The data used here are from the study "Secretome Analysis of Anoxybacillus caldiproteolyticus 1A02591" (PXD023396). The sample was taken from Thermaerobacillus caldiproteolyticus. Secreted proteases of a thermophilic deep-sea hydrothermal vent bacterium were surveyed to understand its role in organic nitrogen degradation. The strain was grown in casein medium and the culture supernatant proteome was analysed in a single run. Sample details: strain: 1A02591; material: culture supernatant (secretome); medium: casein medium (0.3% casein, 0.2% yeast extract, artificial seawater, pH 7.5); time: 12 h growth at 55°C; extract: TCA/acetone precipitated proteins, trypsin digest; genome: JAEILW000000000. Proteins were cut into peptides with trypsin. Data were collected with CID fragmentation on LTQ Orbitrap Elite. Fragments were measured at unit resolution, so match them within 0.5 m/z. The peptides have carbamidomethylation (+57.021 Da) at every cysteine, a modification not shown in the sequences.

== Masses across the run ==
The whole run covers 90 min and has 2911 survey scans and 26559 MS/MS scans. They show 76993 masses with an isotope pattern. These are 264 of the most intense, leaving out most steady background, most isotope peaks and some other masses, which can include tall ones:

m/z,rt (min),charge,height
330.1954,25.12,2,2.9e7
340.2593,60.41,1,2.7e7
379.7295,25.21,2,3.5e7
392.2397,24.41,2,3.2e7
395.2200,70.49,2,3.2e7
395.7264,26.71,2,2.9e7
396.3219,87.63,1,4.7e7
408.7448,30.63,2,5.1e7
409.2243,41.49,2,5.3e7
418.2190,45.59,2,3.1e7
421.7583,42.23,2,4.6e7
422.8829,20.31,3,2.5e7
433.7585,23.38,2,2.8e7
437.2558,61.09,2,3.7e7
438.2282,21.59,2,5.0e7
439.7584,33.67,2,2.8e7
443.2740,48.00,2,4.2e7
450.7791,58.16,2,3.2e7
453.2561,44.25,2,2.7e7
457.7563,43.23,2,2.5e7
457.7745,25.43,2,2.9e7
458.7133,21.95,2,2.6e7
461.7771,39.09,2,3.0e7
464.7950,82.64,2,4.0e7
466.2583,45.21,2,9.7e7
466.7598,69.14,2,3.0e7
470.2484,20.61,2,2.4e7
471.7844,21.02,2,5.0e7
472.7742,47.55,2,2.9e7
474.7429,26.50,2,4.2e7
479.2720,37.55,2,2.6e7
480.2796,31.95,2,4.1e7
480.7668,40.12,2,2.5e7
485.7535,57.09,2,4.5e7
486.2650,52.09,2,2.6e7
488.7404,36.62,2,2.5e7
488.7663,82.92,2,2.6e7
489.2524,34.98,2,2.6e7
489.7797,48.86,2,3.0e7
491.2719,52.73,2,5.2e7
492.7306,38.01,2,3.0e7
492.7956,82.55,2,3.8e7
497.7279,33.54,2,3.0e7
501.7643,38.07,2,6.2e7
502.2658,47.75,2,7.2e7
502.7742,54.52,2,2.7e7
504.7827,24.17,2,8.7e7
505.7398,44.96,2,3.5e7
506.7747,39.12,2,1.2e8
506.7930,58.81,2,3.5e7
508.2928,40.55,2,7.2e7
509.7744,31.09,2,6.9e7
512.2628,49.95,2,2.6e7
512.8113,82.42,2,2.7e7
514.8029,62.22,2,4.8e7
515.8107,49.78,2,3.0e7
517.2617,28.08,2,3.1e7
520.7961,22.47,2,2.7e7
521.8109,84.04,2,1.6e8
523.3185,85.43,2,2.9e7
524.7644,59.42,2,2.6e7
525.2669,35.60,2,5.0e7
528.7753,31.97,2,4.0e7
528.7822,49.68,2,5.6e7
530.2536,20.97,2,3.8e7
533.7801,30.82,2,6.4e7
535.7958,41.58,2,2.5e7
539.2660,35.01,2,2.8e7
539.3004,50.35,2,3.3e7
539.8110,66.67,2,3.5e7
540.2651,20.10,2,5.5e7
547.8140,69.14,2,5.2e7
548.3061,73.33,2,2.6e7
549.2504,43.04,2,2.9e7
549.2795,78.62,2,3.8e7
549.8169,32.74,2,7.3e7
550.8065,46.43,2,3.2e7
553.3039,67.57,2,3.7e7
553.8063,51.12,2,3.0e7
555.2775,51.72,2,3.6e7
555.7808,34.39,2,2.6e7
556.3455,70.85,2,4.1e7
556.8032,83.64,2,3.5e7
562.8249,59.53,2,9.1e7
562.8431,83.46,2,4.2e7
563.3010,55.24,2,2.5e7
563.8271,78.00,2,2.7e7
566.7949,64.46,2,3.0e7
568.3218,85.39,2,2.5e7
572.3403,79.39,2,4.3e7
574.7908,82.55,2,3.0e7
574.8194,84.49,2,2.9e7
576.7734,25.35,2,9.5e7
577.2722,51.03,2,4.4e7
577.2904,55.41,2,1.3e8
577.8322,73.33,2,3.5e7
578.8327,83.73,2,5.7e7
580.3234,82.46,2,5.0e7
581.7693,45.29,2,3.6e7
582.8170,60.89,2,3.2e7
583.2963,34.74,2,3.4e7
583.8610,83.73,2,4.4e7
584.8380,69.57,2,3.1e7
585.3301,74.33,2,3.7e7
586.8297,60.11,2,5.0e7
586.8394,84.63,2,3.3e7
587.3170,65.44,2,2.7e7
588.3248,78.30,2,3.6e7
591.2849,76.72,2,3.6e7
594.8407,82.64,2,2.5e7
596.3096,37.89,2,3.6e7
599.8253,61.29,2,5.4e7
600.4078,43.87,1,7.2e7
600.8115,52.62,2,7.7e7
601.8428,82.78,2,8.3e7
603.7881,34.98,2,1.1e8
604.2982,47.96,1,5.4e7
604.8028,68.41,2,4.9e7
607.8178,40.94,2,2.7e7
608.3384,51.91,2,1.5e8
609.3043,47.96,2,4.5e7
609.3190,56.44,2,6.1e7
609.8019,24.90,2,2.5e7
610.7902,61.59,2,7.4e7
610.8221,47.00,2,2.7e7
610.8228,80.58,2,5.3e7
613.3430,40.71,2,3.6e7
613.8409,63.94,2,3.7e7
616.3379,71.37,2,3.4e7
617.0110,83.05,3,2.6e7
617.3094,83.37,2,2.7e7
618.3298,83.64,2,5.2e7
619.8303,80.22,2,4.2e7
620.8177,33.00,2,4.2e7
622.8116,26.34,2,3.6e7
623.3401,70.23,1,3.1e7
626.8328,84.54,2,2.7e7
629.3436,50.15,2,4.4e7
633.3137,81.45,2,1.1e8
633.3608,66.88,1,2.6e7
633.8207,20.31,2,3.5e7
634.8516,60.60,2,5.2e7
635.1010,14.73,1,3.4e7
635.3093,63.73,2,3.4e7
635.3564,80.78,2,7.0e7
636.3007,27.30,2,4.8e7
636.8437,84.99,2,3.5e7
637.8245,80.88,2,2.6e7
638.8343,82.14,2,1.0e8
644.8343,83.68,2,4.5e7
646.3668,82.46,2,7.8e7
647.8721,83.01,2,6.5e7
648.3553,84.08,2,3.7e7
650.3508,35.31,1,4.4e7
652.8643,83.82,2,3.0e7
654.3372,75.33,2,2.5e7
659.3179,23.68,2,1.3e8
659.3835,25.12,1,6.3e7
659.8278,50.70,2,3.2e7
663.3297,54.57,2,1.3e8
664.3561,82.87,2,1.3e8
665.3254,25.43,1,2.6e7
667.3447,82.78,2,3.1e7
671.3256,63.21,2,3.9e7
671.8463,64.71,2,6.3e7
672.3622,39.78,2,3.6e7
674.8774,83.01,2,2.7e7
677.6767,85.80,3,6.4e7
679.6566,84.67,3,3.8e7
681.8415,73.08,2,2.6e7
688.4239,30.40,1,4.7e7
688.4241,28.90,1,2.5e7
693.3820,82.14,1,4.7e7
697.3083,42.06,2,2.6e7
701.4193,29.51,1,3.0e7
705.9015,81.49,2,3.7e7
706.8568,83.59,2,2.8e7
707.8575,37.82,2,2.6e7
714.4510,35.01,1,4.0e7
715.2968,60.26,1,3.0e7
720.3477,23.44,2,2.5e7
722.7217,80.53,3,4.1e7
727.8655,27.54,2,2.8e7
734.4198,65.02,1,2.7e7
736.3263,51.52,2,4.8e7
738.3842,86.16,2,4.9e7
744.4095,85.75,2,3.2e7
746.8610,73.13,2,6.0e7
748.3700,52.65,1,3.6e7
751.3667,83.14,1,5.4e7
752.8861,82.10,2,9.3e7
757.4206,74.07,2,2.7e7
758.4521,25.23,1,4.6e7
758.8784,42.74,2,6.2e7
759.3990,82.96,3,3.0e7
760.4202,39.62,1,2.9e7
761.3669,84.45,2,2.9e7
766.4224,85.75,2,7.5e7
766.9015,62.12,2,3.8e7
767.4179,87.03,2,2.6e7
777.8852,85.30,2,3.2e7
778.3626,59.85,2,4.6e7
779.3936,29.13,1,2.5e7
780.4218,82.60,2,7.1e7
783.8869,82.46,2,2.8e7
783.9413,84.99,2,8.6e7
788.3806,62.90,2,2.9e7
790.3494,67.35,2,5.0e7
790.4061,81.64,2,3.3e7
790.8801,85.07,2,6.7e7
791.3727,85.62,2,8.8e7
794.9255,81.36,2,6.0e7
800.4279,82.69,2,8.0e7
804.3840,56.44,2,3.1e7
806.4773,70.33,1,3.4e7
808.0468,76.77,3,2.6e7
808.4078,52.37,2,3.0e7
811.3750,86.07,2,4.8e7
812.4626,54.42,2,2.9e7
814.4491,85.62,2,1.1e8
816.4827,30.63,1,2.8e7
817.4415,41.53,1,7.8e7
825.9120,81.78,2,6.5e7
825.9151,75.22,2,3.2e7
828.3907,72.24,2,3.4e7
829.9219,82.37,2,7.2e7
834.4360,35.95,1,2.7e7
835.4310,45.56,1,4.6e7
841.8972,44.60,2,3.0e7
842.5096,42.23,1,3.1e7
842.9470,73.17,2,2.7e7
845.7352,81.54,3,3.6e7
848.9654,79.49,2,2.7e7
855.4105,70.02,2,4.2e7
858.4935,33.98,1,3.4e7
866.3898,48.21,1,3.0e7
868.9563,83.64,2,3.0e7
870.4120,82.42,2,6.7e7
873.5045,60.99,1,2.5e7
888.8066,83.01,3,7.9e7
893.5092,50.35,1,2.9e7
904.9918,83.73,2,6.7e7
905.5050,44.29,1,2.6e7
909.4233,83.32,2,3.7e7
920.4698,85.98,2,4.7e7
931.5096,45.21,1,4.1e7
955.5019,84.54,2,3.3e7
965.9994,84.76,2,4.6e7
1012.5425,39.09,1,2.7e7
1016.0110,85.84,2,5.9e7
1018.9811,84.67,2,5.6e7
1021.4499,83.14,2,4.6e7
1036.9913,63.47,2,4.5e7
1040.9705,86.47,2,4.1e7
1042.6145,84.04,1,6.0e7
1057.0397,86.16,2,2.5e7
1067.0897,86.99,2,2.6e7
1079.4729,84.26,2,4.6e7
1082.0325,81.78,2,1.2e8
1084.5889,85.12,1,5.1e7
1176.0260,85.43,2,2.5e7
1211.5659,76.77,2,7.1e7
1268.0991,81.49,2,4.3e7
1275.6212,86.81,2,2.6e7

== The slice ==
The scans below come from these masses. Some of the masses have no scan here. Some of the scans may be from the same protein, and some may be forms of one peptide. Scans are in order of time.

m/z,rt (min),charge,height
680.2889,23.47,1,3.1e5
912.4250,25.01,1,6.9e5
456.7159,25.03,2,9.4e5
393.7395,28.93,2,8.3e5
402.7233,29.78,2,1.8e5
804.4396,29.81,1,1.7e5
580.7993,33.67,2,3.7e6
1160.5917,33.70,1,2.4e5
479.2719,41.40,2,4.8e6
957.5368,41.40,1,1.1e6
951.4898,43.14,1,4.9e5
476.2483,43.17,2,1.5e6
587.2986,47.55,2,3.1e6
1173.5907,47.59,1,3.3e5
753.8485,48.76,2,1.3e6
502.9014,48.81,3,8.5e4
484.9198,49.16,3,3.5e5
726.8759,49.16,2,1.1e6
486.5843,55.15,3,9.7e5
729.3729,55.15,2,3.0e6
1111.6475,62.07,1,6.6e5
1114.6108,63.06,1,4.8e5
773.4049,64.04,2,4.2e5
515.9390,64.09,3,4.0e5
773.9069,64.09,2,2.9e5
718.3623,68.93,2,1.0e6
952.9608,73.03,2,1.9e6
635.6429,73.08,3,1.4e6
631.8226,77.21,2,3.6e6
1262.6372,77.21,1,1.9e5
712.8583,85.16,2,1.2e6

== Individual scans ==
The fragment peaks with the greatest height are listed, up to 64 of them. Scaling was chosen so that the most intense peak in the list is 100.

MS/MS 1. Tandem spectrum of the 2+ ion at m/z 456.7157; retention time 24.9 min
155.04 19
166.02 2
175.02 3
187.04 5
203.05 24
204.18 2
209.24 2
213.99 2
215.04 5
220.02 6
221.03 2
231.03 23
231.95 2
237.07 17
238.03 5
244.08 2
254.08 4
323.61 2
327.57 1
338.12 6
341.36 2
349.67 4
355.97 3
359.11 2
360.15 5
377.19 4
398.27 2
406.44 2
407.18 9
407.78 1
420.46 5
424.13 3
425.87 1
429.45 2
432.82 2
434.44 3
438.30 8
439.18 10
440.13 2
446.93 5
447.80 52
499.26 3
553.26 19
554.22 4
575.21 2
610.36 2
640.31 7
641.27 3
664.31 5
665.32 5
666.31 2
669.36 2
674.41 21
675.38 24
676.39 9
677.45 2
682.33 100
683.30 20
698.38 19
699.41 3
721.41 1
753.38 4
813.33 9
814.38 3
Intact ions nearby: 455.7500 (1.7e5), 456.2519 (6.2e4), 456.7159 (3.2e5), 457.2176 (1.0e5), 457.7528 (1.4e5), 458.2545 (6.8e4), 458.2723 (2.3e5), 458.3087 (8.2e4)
Fragment annotation:
ion	m/z
y1 +R	175.02
y2 +Y	338.12
y3 +T	439.18
y4 +N	553.26
y5 +E	682.33
y6 +M	813.33
y6++	407.18
b2 +VM	231.03
b3 +E	360.15
y5-H2O	664.31
y5-NH3	665.32
a2	203.05
p-H2O++	447.80
y3 iso1	440.13
y4 iso1	554.22
y5-NH3 iso1	666.31
y5 iso1	683.30
y6 iso1	814.38
Assignment: VMENTYR - 99%
From: UDP-N-acetyl-D-mannosaminuronic acid dehydrogenase (HNR31_001327, A0A7V9Z5R6, Thermaerobacillus caldiproteolyticus)

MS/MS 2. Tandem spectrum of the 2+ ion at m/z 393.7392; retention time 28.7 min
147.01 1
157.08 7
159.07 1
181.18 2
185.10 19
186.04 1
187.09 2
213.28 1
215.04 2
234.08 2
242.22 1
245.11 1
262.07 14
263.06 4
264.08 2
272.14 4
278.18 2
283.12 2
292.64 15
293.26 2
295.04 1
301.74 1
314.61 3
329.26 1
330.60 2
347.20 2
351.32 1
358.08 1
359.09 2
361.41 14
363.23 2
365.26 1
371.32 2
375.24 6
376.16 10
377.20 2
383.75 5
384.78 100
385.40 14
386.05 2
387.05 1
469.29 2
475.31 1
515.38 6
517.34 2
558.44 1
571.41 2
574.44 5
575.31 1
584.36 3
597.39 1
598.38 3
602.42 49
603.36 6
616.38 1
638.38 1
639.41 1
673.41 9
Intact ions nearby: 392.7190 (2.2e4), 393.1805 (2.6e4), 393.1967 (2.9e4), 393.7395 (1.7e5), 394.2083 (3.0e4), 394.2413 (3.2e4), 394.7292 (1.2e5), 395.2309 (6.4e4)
Fragment annotation: none made
Assignment: none found

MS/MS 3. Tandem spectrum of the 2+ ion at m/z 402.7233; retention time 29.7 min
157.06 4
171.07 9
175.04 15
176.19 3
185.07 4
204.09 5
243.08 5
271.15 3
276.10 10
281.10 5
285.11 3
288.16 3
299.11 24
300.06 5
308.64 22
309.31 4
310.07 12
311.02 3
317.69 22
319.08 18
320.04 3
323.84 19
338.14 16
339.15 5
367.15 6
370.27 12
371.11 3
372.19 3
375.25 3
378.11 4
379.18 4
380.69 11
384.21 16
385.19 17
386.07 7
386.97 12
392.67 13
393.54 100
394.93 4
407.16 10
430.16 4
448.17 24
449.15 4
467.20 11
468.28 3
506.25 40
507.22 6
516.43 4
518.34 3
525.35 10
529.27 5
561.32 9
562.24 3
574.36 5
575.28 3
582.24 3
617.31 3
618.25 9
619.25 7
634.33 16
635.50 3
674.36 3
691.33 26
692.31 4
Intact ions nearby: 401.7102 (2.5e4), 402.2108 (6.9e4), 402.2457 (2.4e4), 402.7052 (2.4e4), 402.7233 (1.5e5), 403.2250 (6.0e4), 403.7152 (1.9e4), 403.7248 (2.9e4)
Fragment annotation:
ion	m/z
y1 +R	175.04
y2 +T	276.10
y3 +M	407.16
y4 +V	506.25
y5 +Q	634.33
y5++	317.69
y6 +G	691.33
b2 +IG	171.07
b3 +Q	299.11
b5 +VM	529.27
y1-H2O	157.06
y5-NH3	617.31
b3-H2O	281.10
a3	271.15
p-H2O++	393.54
y4 iso1	507.22
y5 iso1	635.50
y6 iso1	692.31
Assignment: IGQVMTR - 99%
From: Transcriptional regulatory protein WalR (HNR31_001125, A0A7V9Z5D3, Thermaerobacillus caldiproteolyticus)

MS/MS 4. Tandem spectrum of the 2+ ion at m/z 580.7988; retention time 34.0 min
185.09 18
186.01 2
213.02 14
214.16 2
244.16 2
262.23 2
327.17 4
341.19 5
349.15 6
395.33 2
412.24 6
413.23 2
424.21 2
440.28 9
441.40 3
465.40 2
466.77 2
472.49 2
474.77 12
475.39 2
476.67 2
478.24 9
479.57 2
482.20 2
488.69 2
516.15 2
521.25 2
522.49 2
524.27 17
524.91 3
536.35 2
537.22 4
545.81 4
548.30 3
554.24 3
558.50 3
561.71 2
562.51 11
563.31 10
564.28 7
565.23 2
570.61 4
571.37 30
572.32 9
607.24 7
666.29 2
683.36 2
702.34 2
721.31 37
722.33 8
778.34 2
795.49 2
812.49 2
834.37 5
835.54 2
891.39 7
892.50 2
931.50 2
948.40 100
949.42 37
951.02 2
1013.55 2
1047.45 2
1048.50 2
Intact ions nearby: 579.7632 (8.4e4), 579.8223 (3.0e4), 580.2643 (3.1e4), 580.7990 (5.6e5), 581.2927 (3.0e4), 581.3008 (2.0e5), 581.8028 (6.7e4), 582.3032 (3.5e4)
Fragment annotation:
ion	m/z
y2 +SR	262.23
y3 +S	349.15
y4 +E	478.24
y5 +E	607.24
y6 +N	721.31
y7 +I	834.37
y8 +G	891.39
y9 +G	948.40
y9++	474.77
y10 +V	1047.45
y10++	524.27
b2 +IV	213.02
b4 +GG	327.17
b5 +I	440.28
b6 +N	554.24
b7 +E	683.36
b8 +E	812.49
y2-H2O	244.16
b6-H2O	536.35
b6-NH3	537.22
b7-NH3	666.29
a2	185.09
a5	412.24
b5 iso1	441.40
y6 iso1	722.33
y7 iso1	835.54
y8 iso1	892.50
y9 iso1	949.42
y10 iso1	1048.50
Assignment: IVGGINEESSR - 99%
From: UDP-N-acetyl-D-mannosaminuronic acid dehydrogenase (HNR31_001327, A0A7V9Z5R6, Thermaerobacillus caldiproteolyticus)

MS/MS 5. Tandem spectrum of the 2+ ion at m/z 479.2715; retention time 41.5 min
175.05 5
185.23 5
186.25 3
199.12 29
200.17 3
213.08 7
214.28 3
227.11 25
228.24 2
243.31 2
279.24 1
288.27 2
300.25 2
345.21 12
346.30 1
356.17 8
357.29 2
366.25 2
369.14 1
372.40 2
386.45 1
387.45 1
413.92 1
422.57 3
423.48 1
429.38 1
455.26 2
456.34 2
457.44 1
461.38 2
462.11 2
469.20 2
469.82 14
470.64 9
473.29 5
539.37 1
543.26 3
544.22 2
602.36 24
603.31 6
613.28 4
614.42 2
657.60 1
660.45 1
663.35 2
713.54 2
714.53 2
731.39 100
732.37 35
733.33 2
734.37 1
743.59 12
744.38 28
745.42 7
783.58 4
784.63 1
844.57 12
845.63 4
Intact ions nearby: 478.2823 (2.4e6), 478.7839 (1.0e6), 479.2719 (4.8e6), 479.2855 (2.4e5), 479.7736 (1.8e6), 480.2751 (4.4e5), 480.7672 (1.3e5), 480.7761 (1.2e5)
Fragment annotation:
ion	m/z
y1 +R	175.05
y2 +I	288.27
y3 +G	345.21
y4 +Q	473.29
y5 +E	602.36
y6 +E	731.39
y6++	366.25
y7 +L	844.57
b2 +IL	227.11
b3 +E	356.17
b5 +EQ	613.28
y4-NH3	456.34
a2	199.12
b3 iso1	357.29
y5 iso1	603.31
b5 iso1	614.42
y6 iso1	732.37
y7 iso1	845.63
Assignment: ILEEQGIR - 99%
From: UDP-N-acetyl-D-mannosaminuronic acid dehydrogenase (HNR31_001327, A0A7V9Z5R6, Thermaerobacillus caldiproteolyticus)

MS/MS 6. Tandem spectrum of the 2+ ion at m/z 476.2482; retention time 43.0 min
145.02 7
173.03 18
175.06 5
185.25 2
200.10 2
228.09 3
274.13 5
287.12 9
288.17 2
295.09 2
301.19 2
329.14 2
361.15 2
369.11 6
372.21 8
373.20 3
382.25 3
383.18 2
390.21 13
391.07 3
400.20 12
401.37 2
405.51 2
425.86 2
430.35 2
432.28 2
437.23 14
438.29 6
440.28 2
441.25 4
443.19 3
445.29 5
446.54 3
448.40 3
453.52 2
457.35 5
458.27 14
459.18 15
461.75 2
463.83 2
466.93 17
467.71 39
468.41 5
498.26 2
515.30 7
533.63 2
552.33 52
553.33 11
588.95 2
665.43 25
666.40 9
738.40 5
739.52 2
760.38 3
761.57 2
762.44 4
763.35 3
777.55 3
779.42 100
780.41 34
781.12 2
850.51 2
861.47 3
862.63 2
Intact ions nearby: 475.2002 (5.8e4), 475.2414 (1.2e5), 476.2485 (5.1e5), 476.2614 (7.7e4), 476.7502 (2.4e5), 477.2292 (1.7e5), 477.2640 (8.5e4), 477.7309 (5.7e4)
Fragment annotation:
ion	m/z
y1 +R	175.06
y2 +V	274.13
y3 +Y	437.23
y4 +D	552.33
y5 +L	665.43
y6 +N	779.42
y6++	390.21
b2 +TA	173.03
b3 +N	287.12
b4 +L	400.20
b5 +D	515.30
y6-NH3	762.44
b4-H2O	382.25
b5-NH3	498.26
b7-NH3	760.38
a2	145.02
a4	372.21
p-H2O++	467.71
b4 iso1	401.37
y4 iso1	553.33
y5 iso1	666.40
y6-NH3 iso1	763.35
y6 iso1	780.41
Assignment: TANLDYVR - 99%
From: UDP-N-acetyl-D-mannosaminuronic acid dehydrogenase (HNR31_001327, A0A7V9Z5R6, Thermaerobacillus caldiproteolyticus)

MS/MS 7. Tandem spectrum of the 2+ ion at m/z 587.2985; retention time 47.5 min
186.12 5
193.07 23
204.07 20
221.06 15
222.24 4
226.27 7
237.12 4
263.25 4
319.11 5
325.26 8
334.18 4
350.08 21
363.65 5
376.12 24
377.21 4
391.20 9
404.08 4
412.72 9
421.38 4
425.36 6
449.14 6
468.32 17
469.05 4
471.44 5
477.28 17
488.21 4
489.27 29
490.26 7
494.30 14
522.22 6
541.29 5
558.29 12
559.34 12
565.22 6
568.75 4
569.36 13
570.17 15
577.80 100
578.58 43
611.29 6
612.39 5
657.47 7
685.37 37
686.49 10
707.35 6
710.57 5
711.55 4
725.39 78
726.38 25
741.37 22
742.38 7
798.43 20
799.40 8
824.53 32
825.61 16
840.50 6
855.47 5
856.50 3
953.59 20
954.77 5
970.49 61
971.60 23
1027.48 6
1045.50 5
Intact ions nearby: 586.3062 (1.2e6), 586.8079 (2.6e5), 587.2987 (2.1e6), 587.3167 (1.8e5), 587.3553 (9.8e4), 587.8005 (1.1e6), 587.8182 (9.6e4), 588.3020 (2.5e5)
Fragment annotation:
ion	m/z
y2 +GK	204.07
y3 +D	319.11
y4 +G	376.12
y5 +L	489.27
y7 +HV	725.39
y8 +V	824.53
y8++	412.72
y9 +E	953.59
y9++	477.28
b2 +GY	221.06
b3 +E	350.08
b4 +V	449.14
b6 +HV	685.37
b7 +L	798.43
b8 +G	855.47
b9 +D	970.49
b10 +G	1027.48
y2-H2O	186.12
y7-H2O	707.35
y9-H2O++	468.32
a2	193.07
a5	558.29
p-H2O++	577.80
y4 iso1	377.21
y5 iso1	490.26
b6 iso1	686.49
y7 iso1	726.38
b7 iso1	799.40
y8 iso1	825.61
b8 iso1	856.50
y9 iso1	954.77
b9 iso1	971.60
Assignment: GYEVHVLGDGK - 99%
From: UDP-N-acetyl-D-mannosaminuronic acid dehydrogenase (HNR31_001327, A0A7V9Z5R6, Thermaerobacillus caldiproteolyticus)

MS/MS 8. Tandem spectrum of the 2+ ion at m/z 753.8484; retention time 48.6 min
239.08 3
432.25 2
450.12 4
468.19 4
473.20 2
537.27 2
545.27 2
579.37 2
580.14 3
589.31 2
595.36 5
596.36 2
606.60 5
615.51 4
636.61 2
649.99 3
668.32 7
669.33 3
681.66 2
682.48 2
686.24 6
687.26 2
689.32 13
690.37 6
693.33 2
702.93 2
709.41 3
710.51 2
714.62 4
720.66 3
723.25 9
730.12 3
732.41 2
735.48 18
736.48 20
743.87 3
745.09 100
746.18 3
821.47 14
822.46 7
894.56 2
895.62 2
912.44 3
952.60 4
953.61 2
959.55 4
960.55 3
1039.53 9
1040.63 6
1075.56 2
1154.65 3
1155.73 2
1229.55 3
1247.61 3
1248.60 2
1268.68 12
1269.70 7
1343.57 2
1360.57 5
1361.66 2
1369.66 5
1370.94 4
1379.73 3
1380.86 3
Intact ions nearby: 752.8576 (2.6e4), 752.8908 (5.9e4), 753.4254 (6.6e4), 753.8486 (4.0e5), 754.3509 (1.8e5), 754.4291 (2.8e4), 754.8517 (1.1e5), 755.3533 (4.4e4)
Fragment annotation:
ion	m/z
y4	432.25
y5 +Y	595.36
y7 +PE	821.47
y8 +M	952.60
y9 +S	1039.53
y10 +D	1154.65
y11 +N	1268.68
y12 +T	1369.66
b2 +HT	239.08
b4 +ND	468.19
b6 +SM	686.24
b8 +PE	912.44
b9 +Y	1075.56
b11 +TA	1247.61
b12 +L	1360.57
b4-H2O	450.12
b5-H2O	537.27
b6-H2O	668.32
b11-H2O	1229.55
b12-NH3	1343.57
p-H2O++	745.09
y5 iso1	596.36
b6 iso1	687.26
y7 iso1	822.46
y8 iso1	953.61
y9 iso1	1040.63
y10 iso1	1155.73
b11 iso1	1248.60
y11 iso1	1269.70
b12 iso1	1361.66
Assignment: HTNDSMPEYTALK - 99%
From: UDP-N-acetyl-D-mannosaminuronic acid dehydrogenase (HNR31_001327, A0A7V9Z5R6, Thermaerobacillus caldiproteolyticus)

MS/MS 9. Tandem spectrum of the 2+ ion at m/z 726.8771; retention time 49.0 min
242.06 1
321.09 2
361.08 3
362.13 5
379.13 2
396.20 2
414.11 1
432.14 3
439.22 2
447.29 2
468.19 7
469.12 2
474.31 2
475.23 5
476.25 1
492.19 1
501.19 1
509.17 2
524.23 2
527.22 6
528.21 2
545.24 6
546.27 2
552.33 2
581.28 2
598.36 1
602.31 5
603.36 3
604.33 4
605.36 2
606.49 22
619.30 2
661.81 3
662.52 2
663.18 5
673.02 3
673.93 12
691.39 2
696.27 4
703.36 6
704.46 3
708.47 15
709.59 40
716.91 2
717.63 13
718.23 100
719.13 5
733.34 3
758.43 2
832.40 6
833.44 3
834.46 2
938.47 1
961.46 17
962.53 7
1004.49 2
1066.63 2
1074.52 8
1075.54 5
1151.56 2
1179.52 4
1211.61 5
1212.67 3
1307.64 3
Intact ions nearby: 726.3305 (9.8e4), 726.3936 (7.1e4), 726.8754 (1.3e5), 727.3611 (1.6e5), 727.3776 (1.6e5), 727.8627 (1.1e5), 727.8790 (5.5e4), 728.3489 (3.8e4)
Fragment annotation:
ion	m/z
y3 +QER	432.14
y4 +L	545.24
y5 +G	602.31
y6 +T	703.36
y7 +E	832.40
y8 +E	961.46
y9 +I	1074.52
y10 +H	1211.61
y10++	606.49
b3 +QLH	379.13
y4-H2O	527.22
y11-NH3	1307.64
b3-H2O	361.08
b3-NH3	362.13
b4-NH3	475.23
b5-NH3	604.33
b6-NH3	733.34
p-H2O++	718.23
b4-NH3 iso1	476.25
y4 iso1	546.27
b5-NH3 iso1	605.36
y6 iso1	704.46
y8 iso1	962.53
y9 iso1	1075.54
y10 iso1	1212.67
Assignment: QLHIEETGLQER - 99%
From: UDP-N-acetyl-D-mannosaminuronic acid dehydrogenase (HNR31_001327, A0A7V9Z5R6, Thermaerobacillus caldiproteolyticus)

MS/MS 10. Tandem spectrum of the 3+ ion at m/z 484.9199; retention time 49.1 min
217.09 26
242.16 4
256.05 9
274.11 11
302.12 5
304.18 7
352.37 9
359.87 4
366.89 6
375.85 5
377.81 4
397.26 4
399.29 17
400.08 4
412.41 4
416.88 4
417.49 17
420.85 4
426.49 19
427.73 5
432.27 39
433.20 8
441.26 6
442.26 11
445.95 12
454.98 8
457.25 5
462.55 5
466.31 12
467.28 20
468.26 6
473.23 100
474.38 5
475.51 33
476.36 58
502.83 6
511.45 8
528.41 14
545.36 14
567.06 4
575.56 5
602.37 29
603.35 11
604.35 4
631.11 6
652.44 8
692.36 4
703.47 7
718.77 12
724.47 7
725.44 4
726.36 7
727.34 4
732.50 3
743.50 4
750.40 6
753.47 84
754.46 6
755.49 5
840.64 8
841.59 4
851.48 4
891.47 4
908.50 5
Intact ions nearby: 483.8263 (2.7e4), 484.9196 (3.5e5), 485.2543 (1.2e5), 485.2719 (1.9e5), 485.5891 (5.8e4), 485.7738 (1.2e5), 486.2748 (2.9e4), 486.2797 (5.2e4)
The same neutral mass as scan 9, at another charge and at about the same time. Recurring here: that scan's y3, y4, y5 and y6.
Fragment annotation:
ion	m/z
y2 +ER	304.18
y3 +Q	432.27
y4 +L	545.36
y5 +G	602.37
y6 +T	703.47
y6++	352.37
y7++ +E	416.88
b2 +QL	242.16
b6	750.40
b6++	375.85
b7 +T	851.48
b7++	426.49
b8 +G	908.50
b9++ +L	511.45
y4-NH3	528.41
b8-H2O++	445.95
y3 iso1	433.20
Assignment: QLHIEETGLQER - 99%
From: UDP-N-acetyl-D-mannosaminuronic acid dehydrogenase (HNR31_001327, A0A7V9Z5R6, Thermaerobacillus caldiproteolyticus)

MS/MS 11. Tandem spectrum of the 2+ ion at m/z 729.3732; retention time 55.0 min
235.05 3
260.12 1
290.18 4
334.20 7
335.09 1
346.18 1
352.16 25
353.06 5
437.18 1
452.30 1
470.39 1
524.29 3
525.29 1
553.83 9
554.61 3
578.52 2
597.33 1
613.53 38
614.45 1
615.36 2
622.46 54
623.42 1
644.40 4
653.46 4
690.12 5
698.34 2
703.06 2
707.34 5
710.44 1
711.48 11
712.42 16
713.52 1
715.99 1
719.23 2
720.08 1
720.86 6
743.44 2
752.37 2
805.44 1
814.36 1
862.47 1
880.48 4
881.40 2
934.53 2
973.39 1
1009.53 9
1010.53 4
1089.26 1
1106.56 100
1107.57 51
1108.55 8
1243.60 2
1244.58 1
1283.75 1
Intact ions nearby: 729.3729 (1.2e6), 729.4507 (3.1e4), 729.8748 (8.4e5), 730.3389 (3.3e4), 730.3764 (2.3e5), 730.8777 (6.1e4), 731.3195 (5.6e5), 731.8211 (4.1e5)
Fragment annotation:
ion	m/z
y4	524.29
y5 +E	653.46
y6 +V	752.37
y7 +Q	880.48
y8 +E	1009.53
y9 +P	1106.56
y9++	553.83
y10++ +H	622.46
b3 +TLH	352.16
b7	805.44
b8 +E	934.53
y10-H2O++	613.53
b3-H2O	334.20
b3 iso1	353.06
y4 iso1	525.29
y7 iso1	881.40
y8 iso1	1010.53
y9 iso1	1107.57
Assignment: TLHPEQVESYVR - 99%
From: UDP-N-acetyl-D-mannosaminuronic acid dehydrogenase (HNR31_001327, A0A7V9Z5R6, Thermaerobacillus caldiproteolyticus)

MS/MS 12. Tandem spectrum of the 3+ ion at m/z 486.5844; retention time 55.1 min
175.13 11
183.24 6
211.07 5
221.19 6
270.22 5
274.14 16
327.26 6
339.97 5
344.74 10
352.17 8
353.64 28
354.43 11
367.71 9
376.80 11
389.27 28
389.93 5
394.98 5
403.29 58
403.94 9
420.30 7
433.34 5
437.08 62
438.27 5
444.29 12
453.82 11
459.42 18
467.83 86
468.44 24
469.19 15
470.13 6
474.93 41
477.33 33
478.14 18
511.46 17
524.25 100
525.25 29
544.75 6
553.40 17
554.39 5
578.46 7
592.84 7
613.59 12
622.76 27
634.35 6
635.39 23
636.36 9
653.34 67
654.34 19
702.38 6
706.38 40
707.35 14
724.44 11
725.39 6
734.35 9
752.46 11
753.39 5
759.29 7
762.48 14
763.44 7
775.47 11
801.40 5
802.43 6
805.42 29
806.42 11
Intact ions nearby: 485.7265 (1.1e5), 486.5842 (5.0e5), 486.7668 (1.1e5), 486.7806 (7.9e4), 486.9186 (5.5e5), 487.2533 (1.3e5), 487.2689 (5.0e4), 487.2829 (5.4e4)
The same neutral mass as scan 11, in a different charge state and at about the same time. Recurring here: scan 11's b3, b7, y4, y5, y6 and y10++.
Fragment annotation:
ion	m/z
y1 +R	175.13
y2 +V	274.14
y3 +Y	437.08
y4 +S	524.25
y5 +E	653.34
y5++	327.26
y6 +V	752.46
y6++	376.80
y10++	622.76
b3 +TLH	352.17
b6 +PEQ	706.38
b6++	353.64
b7 +V	805.42
b7++	403.29
b8++ +E	467.83
b9++ +S	511.46
b10++ +Y	592.84
y3-NH3	420.30
y6-H2O	734.35
y9-H2O++	544.75
b6-H2O++	344.74
y3 iso1	438.27
y4 iso1	525.25
y5 iso1	654.34
b6 iso1	707.35
y6 iso1	753.39
b7 iso1	806.42
Assignment: TLHPEQVESYVR - 99%
From: UDP-N-acetyl-D-mannosaminuronic acid dehydrogenase (HNR31_001327, A0A7V9Z5R6, Thermaerobacillus caldiproteolyticus)

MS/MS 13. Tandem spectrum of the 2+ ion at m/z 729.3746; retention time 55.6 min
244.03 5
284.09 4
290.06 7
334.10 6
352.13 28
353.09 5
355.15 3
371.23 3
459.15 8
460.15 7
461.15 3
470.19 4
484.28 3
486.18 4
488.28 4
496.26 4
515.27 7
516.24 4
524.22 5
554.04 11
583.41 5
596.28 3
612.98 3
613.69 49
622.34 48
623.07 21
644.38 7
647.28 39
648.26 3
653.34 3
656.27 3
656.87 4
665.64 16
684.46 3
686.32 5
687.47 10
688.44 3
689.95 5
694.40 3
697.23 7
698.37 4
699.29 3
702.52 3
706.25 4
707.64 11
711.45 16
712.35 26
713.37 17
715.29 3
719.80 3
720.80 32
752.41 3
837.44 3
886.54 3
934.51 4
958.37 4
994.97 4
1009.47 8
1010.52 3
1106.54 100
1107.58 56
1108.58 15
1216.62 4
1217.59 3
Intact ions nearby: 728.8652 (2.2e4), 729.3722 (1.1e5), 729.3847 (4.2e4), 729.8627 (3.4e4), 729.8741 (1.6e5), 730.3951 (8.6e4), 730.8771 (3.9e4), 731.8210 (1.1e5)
The same precursor as scan 11. The peaks in common include that scan's b8, y4, y5, y6, y8, y9, y9++ and y10++.
Fragment annotation:
ion	m/z
y4	524.22
y5 +E	653.34
y6 +V	752.41
y8 +EQ	1009.47
y9 +P	1106.54
y9++	554.04
y10++ +H	622.34
b3 +TLH	352.13
b6 +PEQ	706.25
b8 +VE	934.51
b3-H2O	334.10
b3 iso1	353.09
y8 iso1	1010.52
y9 iso1	1107.58
Assignment: TLHPEQVESYVR - 98%
From: UDP-N-acetyl-D-mannosaminuronic acid dehydrogenase (HNR31_001327, A0A7V9Z5R6, Thermaerobacillus caldiproteolyticus)

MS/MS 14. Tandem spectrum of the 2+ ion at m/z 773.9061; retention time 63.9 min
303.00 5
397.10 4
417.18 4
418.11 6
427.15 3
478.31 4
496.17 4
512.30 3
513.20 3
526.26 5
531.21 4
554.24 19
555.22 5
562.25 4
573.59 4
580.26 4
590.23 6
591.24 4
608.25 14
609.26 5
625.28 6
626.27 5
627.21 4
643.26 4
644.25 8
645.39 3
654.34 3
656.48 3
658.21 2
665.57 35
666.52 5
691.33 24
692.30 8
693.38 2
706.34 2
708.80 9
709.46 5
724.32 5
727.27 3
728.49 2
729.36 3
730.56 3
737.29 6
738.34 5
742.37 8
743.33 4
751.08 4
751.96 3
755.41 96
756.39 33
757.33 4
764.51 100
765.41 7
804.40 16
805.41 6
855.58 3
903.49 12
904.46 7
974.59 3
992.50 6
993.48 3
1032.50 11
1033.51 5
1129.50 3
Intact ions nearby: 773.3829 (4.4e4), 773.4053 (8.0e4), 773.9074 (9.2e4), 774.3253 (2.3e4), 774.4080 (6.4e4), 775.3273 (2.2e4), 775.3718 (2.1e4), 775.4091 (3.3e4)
Fragment annotation:
ion	m/z
y3 +LER	417.18
y4 +H	554.24
y5 +H	691.33
y6 +I	804.40
y7 +V	903.49
y8 +E	1032.50
y11++ +PSL	665.57
y12++ +S	708.80
b6	643.26
b7 +V	742.37
b9 +IH	992.50
b10 +H	1129.50
b5-H2O	496.17
b6-H2O	625.28
b7-H2O	724.32
y10-H2O++ or y10-NH3++	608.25
p-H2O++	764.51
y4 iso1	555.22
y5 iso1	692.30
b7 iso1	743.33
y6 iso1	805.41
y7 iso1	904.46
b9 iso1	993.48
y8 iso1	1033.51
Assignment: ESPSLEVIHHLER as its M+1 isotope - 99%
From: UDP-N-acetyl-D-mannosaminuronic acid dehydrogenase (HNR31_001327, A0A7V9Z5R6, Thermaerobacillus caldiproteolyticus)

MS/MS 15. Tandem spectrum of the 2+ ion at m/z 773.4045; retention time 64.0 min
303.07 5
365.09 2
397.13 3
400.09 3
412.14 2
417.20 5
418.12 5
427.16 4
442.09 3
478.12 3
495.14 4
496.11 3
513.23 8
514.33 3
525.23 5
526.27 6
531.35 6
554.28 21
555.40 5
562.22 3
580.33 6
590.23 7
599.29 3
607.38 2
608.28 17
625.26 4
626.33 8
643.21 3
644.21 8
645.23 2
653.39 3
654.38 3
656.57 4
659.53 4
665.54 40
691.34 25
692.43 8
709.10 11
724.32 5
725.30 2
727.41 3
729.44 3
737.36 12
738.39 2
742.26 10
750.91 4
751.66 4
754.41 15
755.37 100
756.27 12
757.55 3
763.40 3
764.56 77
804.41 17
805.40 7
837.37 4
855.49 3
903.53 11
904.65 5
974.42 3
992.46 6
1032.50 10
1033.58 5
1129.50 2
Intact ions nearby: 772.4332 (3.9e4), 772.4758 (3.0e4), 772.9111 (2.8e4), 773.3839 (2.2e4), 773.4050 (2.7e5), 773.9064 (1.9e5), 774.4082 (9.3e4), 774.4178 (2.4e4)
Fragment annotation:
ion	m/z
y3 +LER	417.20
y4 +H	554.28
y5 +H	691.34
y6 +I	804.41
y7 +V	903.53
y8 +E	1032.50
y11++ +PSL	665.54
y12++ +S	709.10
b6	643.21
b7 +V	742.26
b8 +I	855.49
b9 +H	992.46
b10 +H	1129.50
b6-H2O	625.26
b7-H2O	724.32
b8-H2O	837.37
b9-H2O	974.42
y10-H2O++ or y10-NH3++	608.28
p-H2O++	764.56
y4 iso1	555.40
y5 iso1	692.43
b7-H2O iso1	725.30
y6 iso1	805.40
y7 iso1	904.65
y8 iso1	1033.58
Assignment: ESPSLEVIHHLER - 99%
From: UDP-N-acetyl-D-mannosaminuronic acid dehydrogenase (HNR31_001327, A0A7V9Z5R6, Thermaerobacillus caldiproteolyticus)

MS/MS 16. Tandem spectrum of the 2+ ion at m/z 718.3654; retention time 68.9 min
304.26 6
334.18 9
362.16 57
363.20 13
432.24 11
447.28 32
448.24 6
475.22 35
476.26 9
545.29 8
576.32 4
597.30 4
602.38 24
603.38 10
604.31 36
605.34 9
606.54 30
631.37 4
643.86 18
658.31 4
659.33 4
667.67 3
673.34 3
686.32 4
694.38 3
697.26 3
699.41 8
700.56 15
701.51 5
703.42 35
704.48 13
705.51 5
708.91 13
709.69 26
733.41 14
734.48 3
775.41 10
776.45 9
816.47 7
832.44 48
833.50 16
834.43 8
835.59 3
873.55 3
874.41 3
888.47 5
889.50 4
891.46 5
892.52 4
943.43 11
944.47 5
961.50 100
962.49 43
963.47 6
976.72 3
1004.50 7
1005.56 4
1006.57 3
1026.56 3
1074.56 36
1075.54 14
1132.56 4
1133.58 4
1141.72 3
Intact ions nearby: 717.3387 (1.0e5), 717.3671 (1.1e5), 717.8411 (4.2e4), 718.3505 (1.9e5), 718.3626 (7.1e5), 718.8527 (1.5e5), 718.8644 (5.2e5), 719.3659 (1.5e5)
Compared with scan 10, the neutral mass is about 17.02 Da lighter. The peaks in common include that scan's y2, y3, y4, y5 and y6. Shifted by that mass: that scan's b6 to 733.41, b7 to 834.43, b8 to 891.46.
Fragment annotation:
ion	m/z
y2 +ER	304.26
y3 +Q	432.24
y4 +L	545.29
y5 +G	602.38
y6 +T	703.42
y7 +E	832.44
y8 +E	961.50
y9 +I	1074.56
y10++ +H	606.54
b3 +(pyro)-QLH	362.16
b4 +I	475.22
b5 +E	604.31
b6 +E	733.41
b7 +T	834.43
b8 +G	891.46
b9 +L	1004.50
b10 +Q	1132.56
y6-NH3	686.32
y8-H2O	943.43
b7-H2O	816.47
b8-H2O	873.55
b8-NH3	874.41
a3	334.18
a4	447.28
a5	576.32
p-H2O++	709.69
b3 iso1	363.20
b4 iso1	476.26
y5 iso1	603.38
b5 iso1	605.34
y6 iso1	704.48
b6 iso1	734.48
y7 iso1	833.50
b7 iso1	835.59
y8 iso1	962.49
b9 iso1	1005.56
y9 iso1	1075.54
Assignment: (pyro)-QLHIEETGLQER - 99%
From: UDP-N-acetyl-D-mannosaminuronic acid dehydrogenase (HNR31_001327, A0A7V9Z5R6, Thermaerobacillus caldiproteolyticus)

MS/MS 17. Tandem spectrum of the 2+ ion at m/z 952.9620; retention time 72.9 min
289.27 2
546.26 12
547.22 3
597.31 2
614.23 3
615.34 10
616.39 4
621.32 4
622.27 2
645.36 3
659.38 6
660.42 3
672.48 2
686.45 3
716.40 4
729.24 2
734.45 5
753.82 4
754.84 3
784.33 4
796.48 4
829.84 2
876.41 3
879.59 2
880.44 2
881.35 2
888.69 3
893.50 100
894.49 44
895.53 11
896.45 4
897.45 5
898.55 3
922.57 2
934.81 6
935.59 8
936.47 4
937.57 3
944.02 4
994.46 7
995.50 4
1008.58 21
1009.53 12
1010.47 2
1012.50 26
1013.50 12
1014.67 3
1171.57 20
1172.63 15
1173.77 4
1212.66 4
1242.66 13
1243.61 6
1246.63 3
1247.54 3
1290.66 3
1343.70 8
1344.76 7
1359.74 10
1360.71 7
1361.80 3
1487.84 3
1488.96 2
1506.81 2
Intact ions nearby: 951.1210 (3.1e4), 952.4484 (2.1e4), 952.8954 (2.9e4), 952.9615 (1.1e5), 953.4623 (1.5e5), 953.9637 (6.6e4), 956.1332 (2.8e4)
Fragment annotation:
ion	m/z
y2 +NR	289.27
y4 +QE	546.26
y5 +I	659.38
y6 +H	796.48
y7 +P	893.50
y8 +D	1008.58
y9 +Y	1171.57
y10 +A	1242.66
y11 +T	1343.70
y11++	672.48
y12 +Y	1506.81
b7	734.45
b8 +Y	897.45
b9 +D	1012.50
b11 +PH	1246.63
b12 +I	1359.74
b13 +Q	1487.84
y7-NH3	876.41
b6-H2O	645.36
b7-H2O	716.40
b8-H2O	879.59
b9-H2O	994.46
p-H2O++	944.02
y4 iso1	547.22
y5 iso1	660.42
y7 iso1	894.49
b8 iso1	898.55
b9-H2O iso1	995.50
y8 iso1	1009.53
b9 iso1	1013.50
y9 iso1	1172.63
y10 iso1	1243.61
b11 iso1	1247.54
y11 iso1	1344.76
b12 iso1	1360.71
b13 iso1	1488.96
Assignment: LGIDYTAYDPHIQENR - 99%
From: UDP-N-acetyl-D-mannosaminuronic acid dehydrogenase (HNR31_001327, A0A7V9Z5R6, Thermaerobacillus caldiproteolyticus)

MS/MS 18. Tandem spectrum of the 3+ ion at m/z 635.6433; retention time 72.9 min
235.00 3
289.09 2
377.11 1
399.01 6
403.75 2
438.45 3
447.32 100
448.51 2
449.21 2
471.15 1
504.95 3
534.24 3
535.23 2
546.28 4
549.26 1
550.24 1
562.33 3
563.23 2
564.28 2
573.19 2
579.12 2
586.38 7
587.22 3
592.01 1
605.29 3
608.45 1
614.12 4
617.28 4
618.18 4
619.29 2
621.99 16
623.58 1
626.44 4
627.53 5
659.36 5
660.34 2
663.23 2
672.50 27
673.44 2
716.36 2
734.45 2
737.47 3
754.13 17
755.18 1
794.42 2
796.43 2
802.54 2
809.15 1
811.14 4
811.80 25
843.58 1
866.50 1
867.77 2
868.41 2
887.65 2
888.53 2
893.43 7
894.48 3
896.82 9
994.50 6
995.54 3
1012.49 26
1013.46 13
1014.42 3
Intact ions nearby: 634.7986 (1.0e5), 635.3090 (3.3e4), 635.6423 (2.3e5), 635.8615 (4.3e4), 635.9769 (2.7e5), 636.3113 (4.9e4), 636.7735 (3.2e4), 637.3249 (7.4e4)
Same neutral mass as scan 17, in a different charge state and at about the same time. Shared peaks include scan 17's b7, b9, y4, y5, y6, y7 and y11++.
Fragment annotation:
ion	m/z
y4	546.28
y5 +I	659.36
y6 +H	796.43
y7 +P	893.43
y7++	447.32
y8++ +D	504.95
y9++ +Y	586.38
y10++ +A	621.99
y11++ +T	672.50
y12++ +Y	754.13
y13++ +D	811.80
y15++ +GI	896.82
b5	562.33
b7 +TA	734.45
b9 +YD	1012.49
b9-H2O	994.50
y5 iso1	660.34
y7 iso1	894.48
b9-H2O iso1	995.54
b9 iso1	1013.46
Assignment: LGIDYTAYDPHIQENR - 99%
From: UDP-N-acetyl-D-mannosaminuronic acid dehydrogenase (HNR31_001327, A0A7V9Z5R6, Thermaerobacillus caldiproteolyticus)

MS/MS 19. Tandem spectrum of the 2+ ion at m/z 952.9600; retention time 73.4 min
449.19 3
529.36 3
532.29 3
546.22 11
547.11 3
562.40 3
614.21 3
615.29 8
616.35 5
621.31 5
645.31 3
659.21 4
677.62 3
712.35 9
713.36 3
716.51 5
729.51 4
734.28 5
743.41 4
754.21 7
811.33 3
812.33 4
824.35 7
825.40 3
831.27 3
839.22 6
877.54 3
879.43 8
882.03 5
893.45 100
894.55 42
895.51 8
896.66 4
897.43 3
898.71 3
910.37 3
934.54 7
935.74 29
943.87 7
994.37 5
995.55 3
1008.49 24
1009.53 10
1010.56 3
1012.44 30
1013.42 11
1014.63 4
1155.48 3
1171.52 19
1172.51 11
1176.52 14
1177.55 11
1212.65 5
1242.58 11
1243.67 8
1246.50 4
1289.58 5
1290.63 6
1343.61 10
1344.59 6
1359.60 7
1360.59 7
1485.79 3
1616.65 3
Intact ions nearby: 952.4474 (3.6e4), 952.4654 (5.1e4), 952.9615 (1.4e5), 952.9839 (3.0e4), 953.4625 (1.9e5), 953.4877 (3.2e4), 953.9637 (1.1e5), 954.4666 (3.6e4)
The same neutral mass as scan 18, at another charge and at about the same time. The peaks in common include that scan's b5, b7, b9, y4, y5, y7 and y13++.
Fragment annotation:
ion	m/z
y4	546.22
y5 +I	659.21
y7 +PH	893.45
y8 +D	1008.49
y9 +Y	1171.52
y10 +A	1242.58
y11 +T	1343.61
y13++ +DY	811.33
b5	562.40
b7 +TA	734.28
b8 +Y	897.43
b9 +D	1012.44
b11 +PH	1246.50
b12 +I	1359.60
b14 +QE	1616.65
b6-H2O	645.31
b8-H2O	879.43
b9-H2O	994.37
y4 iso1	547.11
y7 iso1	894.55
b9-H2O iso1	995.55
y8 iso1	1009.53
b9 iso1	1013.42
y9 iso1	1172.51
y10 iso1	1243.67
y11 iso1	1344.59
b12 iso1	1360.59
Assignment: LGIDYTAYDPHIQENR - 99%
From: UDP-N-acetyl-D-mannosaminuronic acid dehydrogenase (HNR31_001327, A0A7V9Z5R6, Thermaerobacillus caldiproteolyticus)

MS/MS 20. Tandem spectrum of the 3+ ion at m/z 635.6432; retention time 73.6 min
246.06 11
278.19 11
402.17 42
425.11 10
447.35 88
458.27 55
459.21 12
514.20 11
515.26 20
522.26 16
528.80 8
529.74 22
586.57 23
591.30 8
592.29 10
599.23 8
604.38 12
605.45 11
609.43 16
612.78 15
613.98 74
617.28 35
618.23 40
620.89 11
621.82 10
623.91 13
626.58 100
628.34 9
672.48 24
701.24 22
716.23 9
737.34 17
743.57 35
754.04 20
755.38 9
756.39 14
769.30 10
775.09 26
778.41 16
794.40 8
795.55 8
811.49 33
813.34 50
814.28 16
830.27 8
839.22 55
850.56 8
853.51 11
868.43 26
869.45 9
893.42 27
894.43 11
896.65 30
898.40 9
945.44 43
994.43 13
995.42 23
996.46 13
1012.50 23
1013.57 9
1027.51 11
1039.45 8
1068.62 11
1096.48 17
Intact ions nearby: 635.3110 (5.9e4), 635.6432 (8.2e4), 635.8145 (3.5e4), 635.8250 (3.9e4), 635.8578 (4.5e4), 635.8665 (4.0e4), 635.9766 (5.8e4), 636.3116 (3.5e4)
The same precursor as scan 18. Shared peaks include scan 18's b9, y7, y7++, y9++, y11++, y12++, y13++ and y15++.
Fragment annotation:
ion	m/z
y7	893.42
y7++	447.35
y9++ +YD	586.57
y11++ +TA	672.48
y12++ +Y	754.04
y13++ +D	811.49
y15++ +GI	896.65
b9	1012.50
b11++ +PH	623.91
y6-H2O	778.41
y7 iso1	894.43
b9 iso1	1013.57
Assignment: LGIDYTAYDPHIQENR - 99%
From: UDP-N-acetyl-D-mannosaminuronic acid dehydrogenase (HNR31_001327, A0A7V9Z5R6, Thermaerobacillus caldiproteolyticus)

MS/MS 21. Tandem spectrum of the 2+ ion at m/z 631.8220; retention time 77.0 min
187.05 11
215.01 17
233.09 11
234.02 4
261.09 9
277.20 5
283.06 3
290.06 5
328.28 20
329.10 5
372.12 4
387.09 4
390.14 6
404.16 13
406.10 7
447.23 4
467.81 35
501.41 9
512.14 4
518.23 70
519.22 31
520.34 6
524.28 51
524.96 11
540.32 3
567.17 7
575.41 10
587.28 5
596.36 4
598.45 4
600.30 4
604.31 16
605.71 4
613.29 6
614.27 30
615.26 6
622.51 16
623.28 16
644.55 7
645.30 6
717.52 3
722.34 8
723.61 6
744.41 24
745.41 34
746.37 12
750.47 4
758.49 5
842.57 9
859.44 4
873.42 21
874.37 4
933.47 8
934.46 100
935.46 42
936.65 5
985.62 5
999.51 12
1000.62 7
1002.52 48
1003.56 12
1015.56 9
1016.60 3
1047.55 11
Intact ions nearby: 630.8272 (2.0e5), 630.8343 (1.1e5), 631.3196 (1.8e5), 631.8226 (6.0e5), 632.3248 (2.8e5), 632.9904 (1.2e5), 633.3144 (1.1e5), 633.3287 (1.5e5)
Fragment annotation:
ion	m/z
y2 +DR	290.06
y3 +N	404.16
y4 +N	518.23
y6 +LI	744.41
y7 +E	873.42
y8 +E	1002.52
y9++ +F	575.41
b2 +IF	261.09
b3 +E	390.14
b6 +ELI	745.41
b7 +N	859.44
y3-NH3	387.09
y5-H2O	613.29
b3-H2O	372.12
a2	233.09
a5	604.31
b5-H2O or y5-NH3	614.27
b6 iso1	746.37
y7 iso1	874.37
y8 iso1	1003.56
Assignment: IFEELINNDR - 99%
From: UDP-N-acetyl-D-mannosaminuronic acid dehydrogenase (HNR31_001327, A0A7V9Z5R6, Thermaerobacillus caldiproteolyticus)

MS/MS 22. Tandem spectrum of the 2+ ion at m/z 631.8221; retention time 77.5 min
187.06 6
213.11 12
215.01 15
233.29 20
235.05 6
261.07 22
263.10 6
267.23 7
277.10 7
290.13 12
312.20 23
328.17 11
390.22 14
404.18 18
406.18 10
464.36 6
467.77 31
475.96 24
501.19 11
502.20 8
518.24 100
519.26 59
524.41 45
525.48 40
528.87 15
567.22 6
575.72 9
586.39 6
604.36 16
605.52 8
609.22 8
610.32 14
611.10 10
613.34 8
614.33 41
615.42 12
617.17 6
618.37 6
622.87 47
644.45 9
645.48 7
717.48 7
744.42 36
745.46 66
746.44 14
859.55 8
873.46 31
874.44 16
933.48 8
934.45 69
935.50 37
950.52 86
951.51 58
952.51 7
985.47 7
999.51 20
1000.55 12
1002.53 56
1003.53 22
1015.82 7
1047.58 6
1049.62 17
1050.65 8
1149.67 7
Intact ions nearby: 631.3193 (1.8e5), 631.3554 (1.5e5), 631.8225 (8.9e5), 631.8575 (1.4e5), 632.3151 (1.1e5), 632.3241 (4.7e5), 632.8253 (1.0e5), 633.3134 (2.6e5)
The same precursor as scan 21. Shared peaks include scan 21's b6, b7, y2, y3, y4, y6, y7 and y8.
Fragment annotation:
ion	m/z
y2 +DR	290.13
y3 +N	404.18
y4 +N	518.24
y6 +LI	744.42
y7 +E	873.46
y8 +E	1002.53
y9 +F	1149.67
b2 +IF	261.07
b3 +E	390.22
b6 +ELI	745.46
b7 +N	859.55
y5-H2O	613.34
y8-NH3	985.47
a2	233.29
a5	604.36
a6	717.48
y4-NH3 or b4-H2O	501.19
b5-H2O or y5-NH3	614.33
p-H2O++	622.87
b6 iso1	746.44
y7 iso1	874.44
y8 iso1	1003.53
Assignment: IFEELINNDR - 99%
From: UDP-N-acetyl-D-mannosaminuronic acid dehydrogenase (HNR31_001327, A0A7V9Z5R6, Thermaerobacillus caldiproteolyticus)

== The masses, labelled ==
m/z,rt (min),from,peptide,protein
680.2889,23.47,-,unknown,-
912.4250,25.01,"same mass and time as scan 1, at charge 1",VMENTYR,UDP-N-acetyl-D-mannosaminuronic acid dehydrogenase (A0A7V9Z5R6)
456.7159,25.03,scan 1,VMENTYR,UDP-N-acetyl-D-mannosaminuronic acid dehydrogenase (A0A7V9Z5R6)
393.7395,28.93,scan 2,unknown,-
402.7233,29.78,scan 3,IGQVMTR,Transcriptional regulatory protein WalR (A0A7V9Z5D3)
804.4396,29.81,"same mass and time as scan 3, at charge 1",IGQVMTR,Transcriptional regulatory protein WalR (A0A7V9Z5D3)
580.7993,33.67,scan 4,IVGGINEESSR,UDP-N-acetyl-D-mannosaminuronic acid dehydrogenase (A0A7V9Z5R6)
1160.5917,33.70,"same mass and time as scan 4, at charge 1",IVGGINEESSR,UDP-N-acetyl-D-mannosaminuronic acid dehydrogenase (A0A7V9Z5R6)
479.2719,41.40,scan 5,ILEEQGIR,UDP-N-acetyl-D-mannosaminuronic acid dehydrogenase (A0A7V9Z5R6)
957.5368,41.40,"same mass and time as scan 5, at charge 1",ILEEQGIR,UDP-N-acetyl-D-mannosaminuronic acid dehydrogenase (A0A7V9Z5R6)
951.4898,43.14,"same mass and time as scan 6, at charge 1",TANLDYVR,UDP-N-acetyl-D-mannosaminuronic acid dehydrogenase (A0A7V9Z5R6)
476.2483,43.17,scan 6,TANLDYVR,UDP-N-acetyl-D-mannosaminuronic acid dehydrogenase (A0A7V9Z5R6)
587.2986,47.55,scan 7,GYEVHVLGDGK,UDP-N-acetyl-D-mannosaminuronic acid dehydrogenase (A0A7V9Z5R6)
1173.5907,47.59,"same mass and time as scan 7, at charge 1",GYEVHVLGDGK,UDP-N-acetyl-D-mannosaminuronic acid dehydrogenase (A0A7V9Z5R6)
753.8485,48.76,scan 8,HTNDSMPEYTALK,UDP-N-acetyl-D-mannosaminuronic acid dehydrogenase (A0A7V9Z5R6)
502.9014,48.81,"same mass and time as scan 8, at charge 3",HTNDSMPEYTALK,UDP-N-acetyl-D-mannosaminuronic acid dehydrogenase (A0A7V9Z5R6)
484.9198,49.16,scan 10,QLHIEETGLQER,UDP-N-acetyl-D-mannosaminuronic acid dehydrogenase (A0A7V9Z5R6)
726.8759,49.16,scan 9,QLHIEETGLQER,UDP-N-acetyl-D-mannosaminuronic acid dehydrogenase (A0A7V9Z5R6)
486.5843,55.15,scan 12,TLHPEQVESYVR,UDP-N-acetyl-D-mannosaminuronic acid dehydrogenase (A0A7V9Z5R6)
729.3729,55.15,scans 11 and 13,TLHPEQVESYVR,UDP-N-acetyl-D-mannosaminuronic acid dehydrogenase (A0A7V9Z5R6)
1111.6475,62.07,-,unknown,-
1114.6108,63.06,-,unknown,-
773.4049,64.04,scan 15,ESPSLEVIHHLER,UDP-N-acetyl-D-mannosaminuronic acid dehydrogenase (A0A7V9Z5R6)
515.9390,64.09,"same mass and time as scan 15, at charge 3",ESPSLEVIHHLER,UDP-N-acetyl-D-mannosaminuronic acid dehydrogenase (A0A7V9Z5R6)
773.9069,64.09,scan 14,ESPSLEVIHHLER as its M+1 isotope,UDP-N-acetyl-D-mannosaminuronic acid dehydrogenase (A0A7V9Z5R6)
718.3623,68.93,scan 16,(pyro)-QLHIEETGLQER,UDP-N-acetyl-D-mannosaminuronic acid dehydrogenase (A0A7V9Z5R6)
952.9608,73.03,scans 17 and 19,LGIDYTAYDPHIQENR,UDP-N-acetyl-D-mannosaminuronic acid dehydrogenase (A0A7V9Z5R6)
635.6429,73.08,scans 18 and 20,LGIDYTAYDPHIQENR,UDP-N-acetyl-D-mannosaminuronic acid dehydrogenase (A0A7V9Z5R6)
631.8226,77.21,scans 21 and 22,IFEELINNDR,UDP-N-acetyl-D-mannosaminuronic acid dehydrogenase (A0A7V9Z5R6)
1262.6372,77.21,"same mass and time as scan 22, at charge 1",IFEELINNDR,UDP-N-acetyl-D-mannosaminuronic acid dehydrogenase (A0A7V9Z5R6)
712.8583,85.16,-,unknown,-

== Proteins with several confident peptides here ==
- Scans 1, 4, 5, 6, 7, 8, 9, 10, 11, 12, 13, 14, 15, 16, 17, 18, 19, 20, 21 and 22: 11 peptides of UDP-N-acetyl-D-mannosaminuronic acid dehydrogenase (HNR31_001327, A0A7V9Z5R6, Thermaerobacillus caldiproteolyticus). These scans cover residues 45-56, 91-98, 158-178, 205-211, 282-294, 298-305, 325-353, 382-393 and 413-423 of its 428 residues.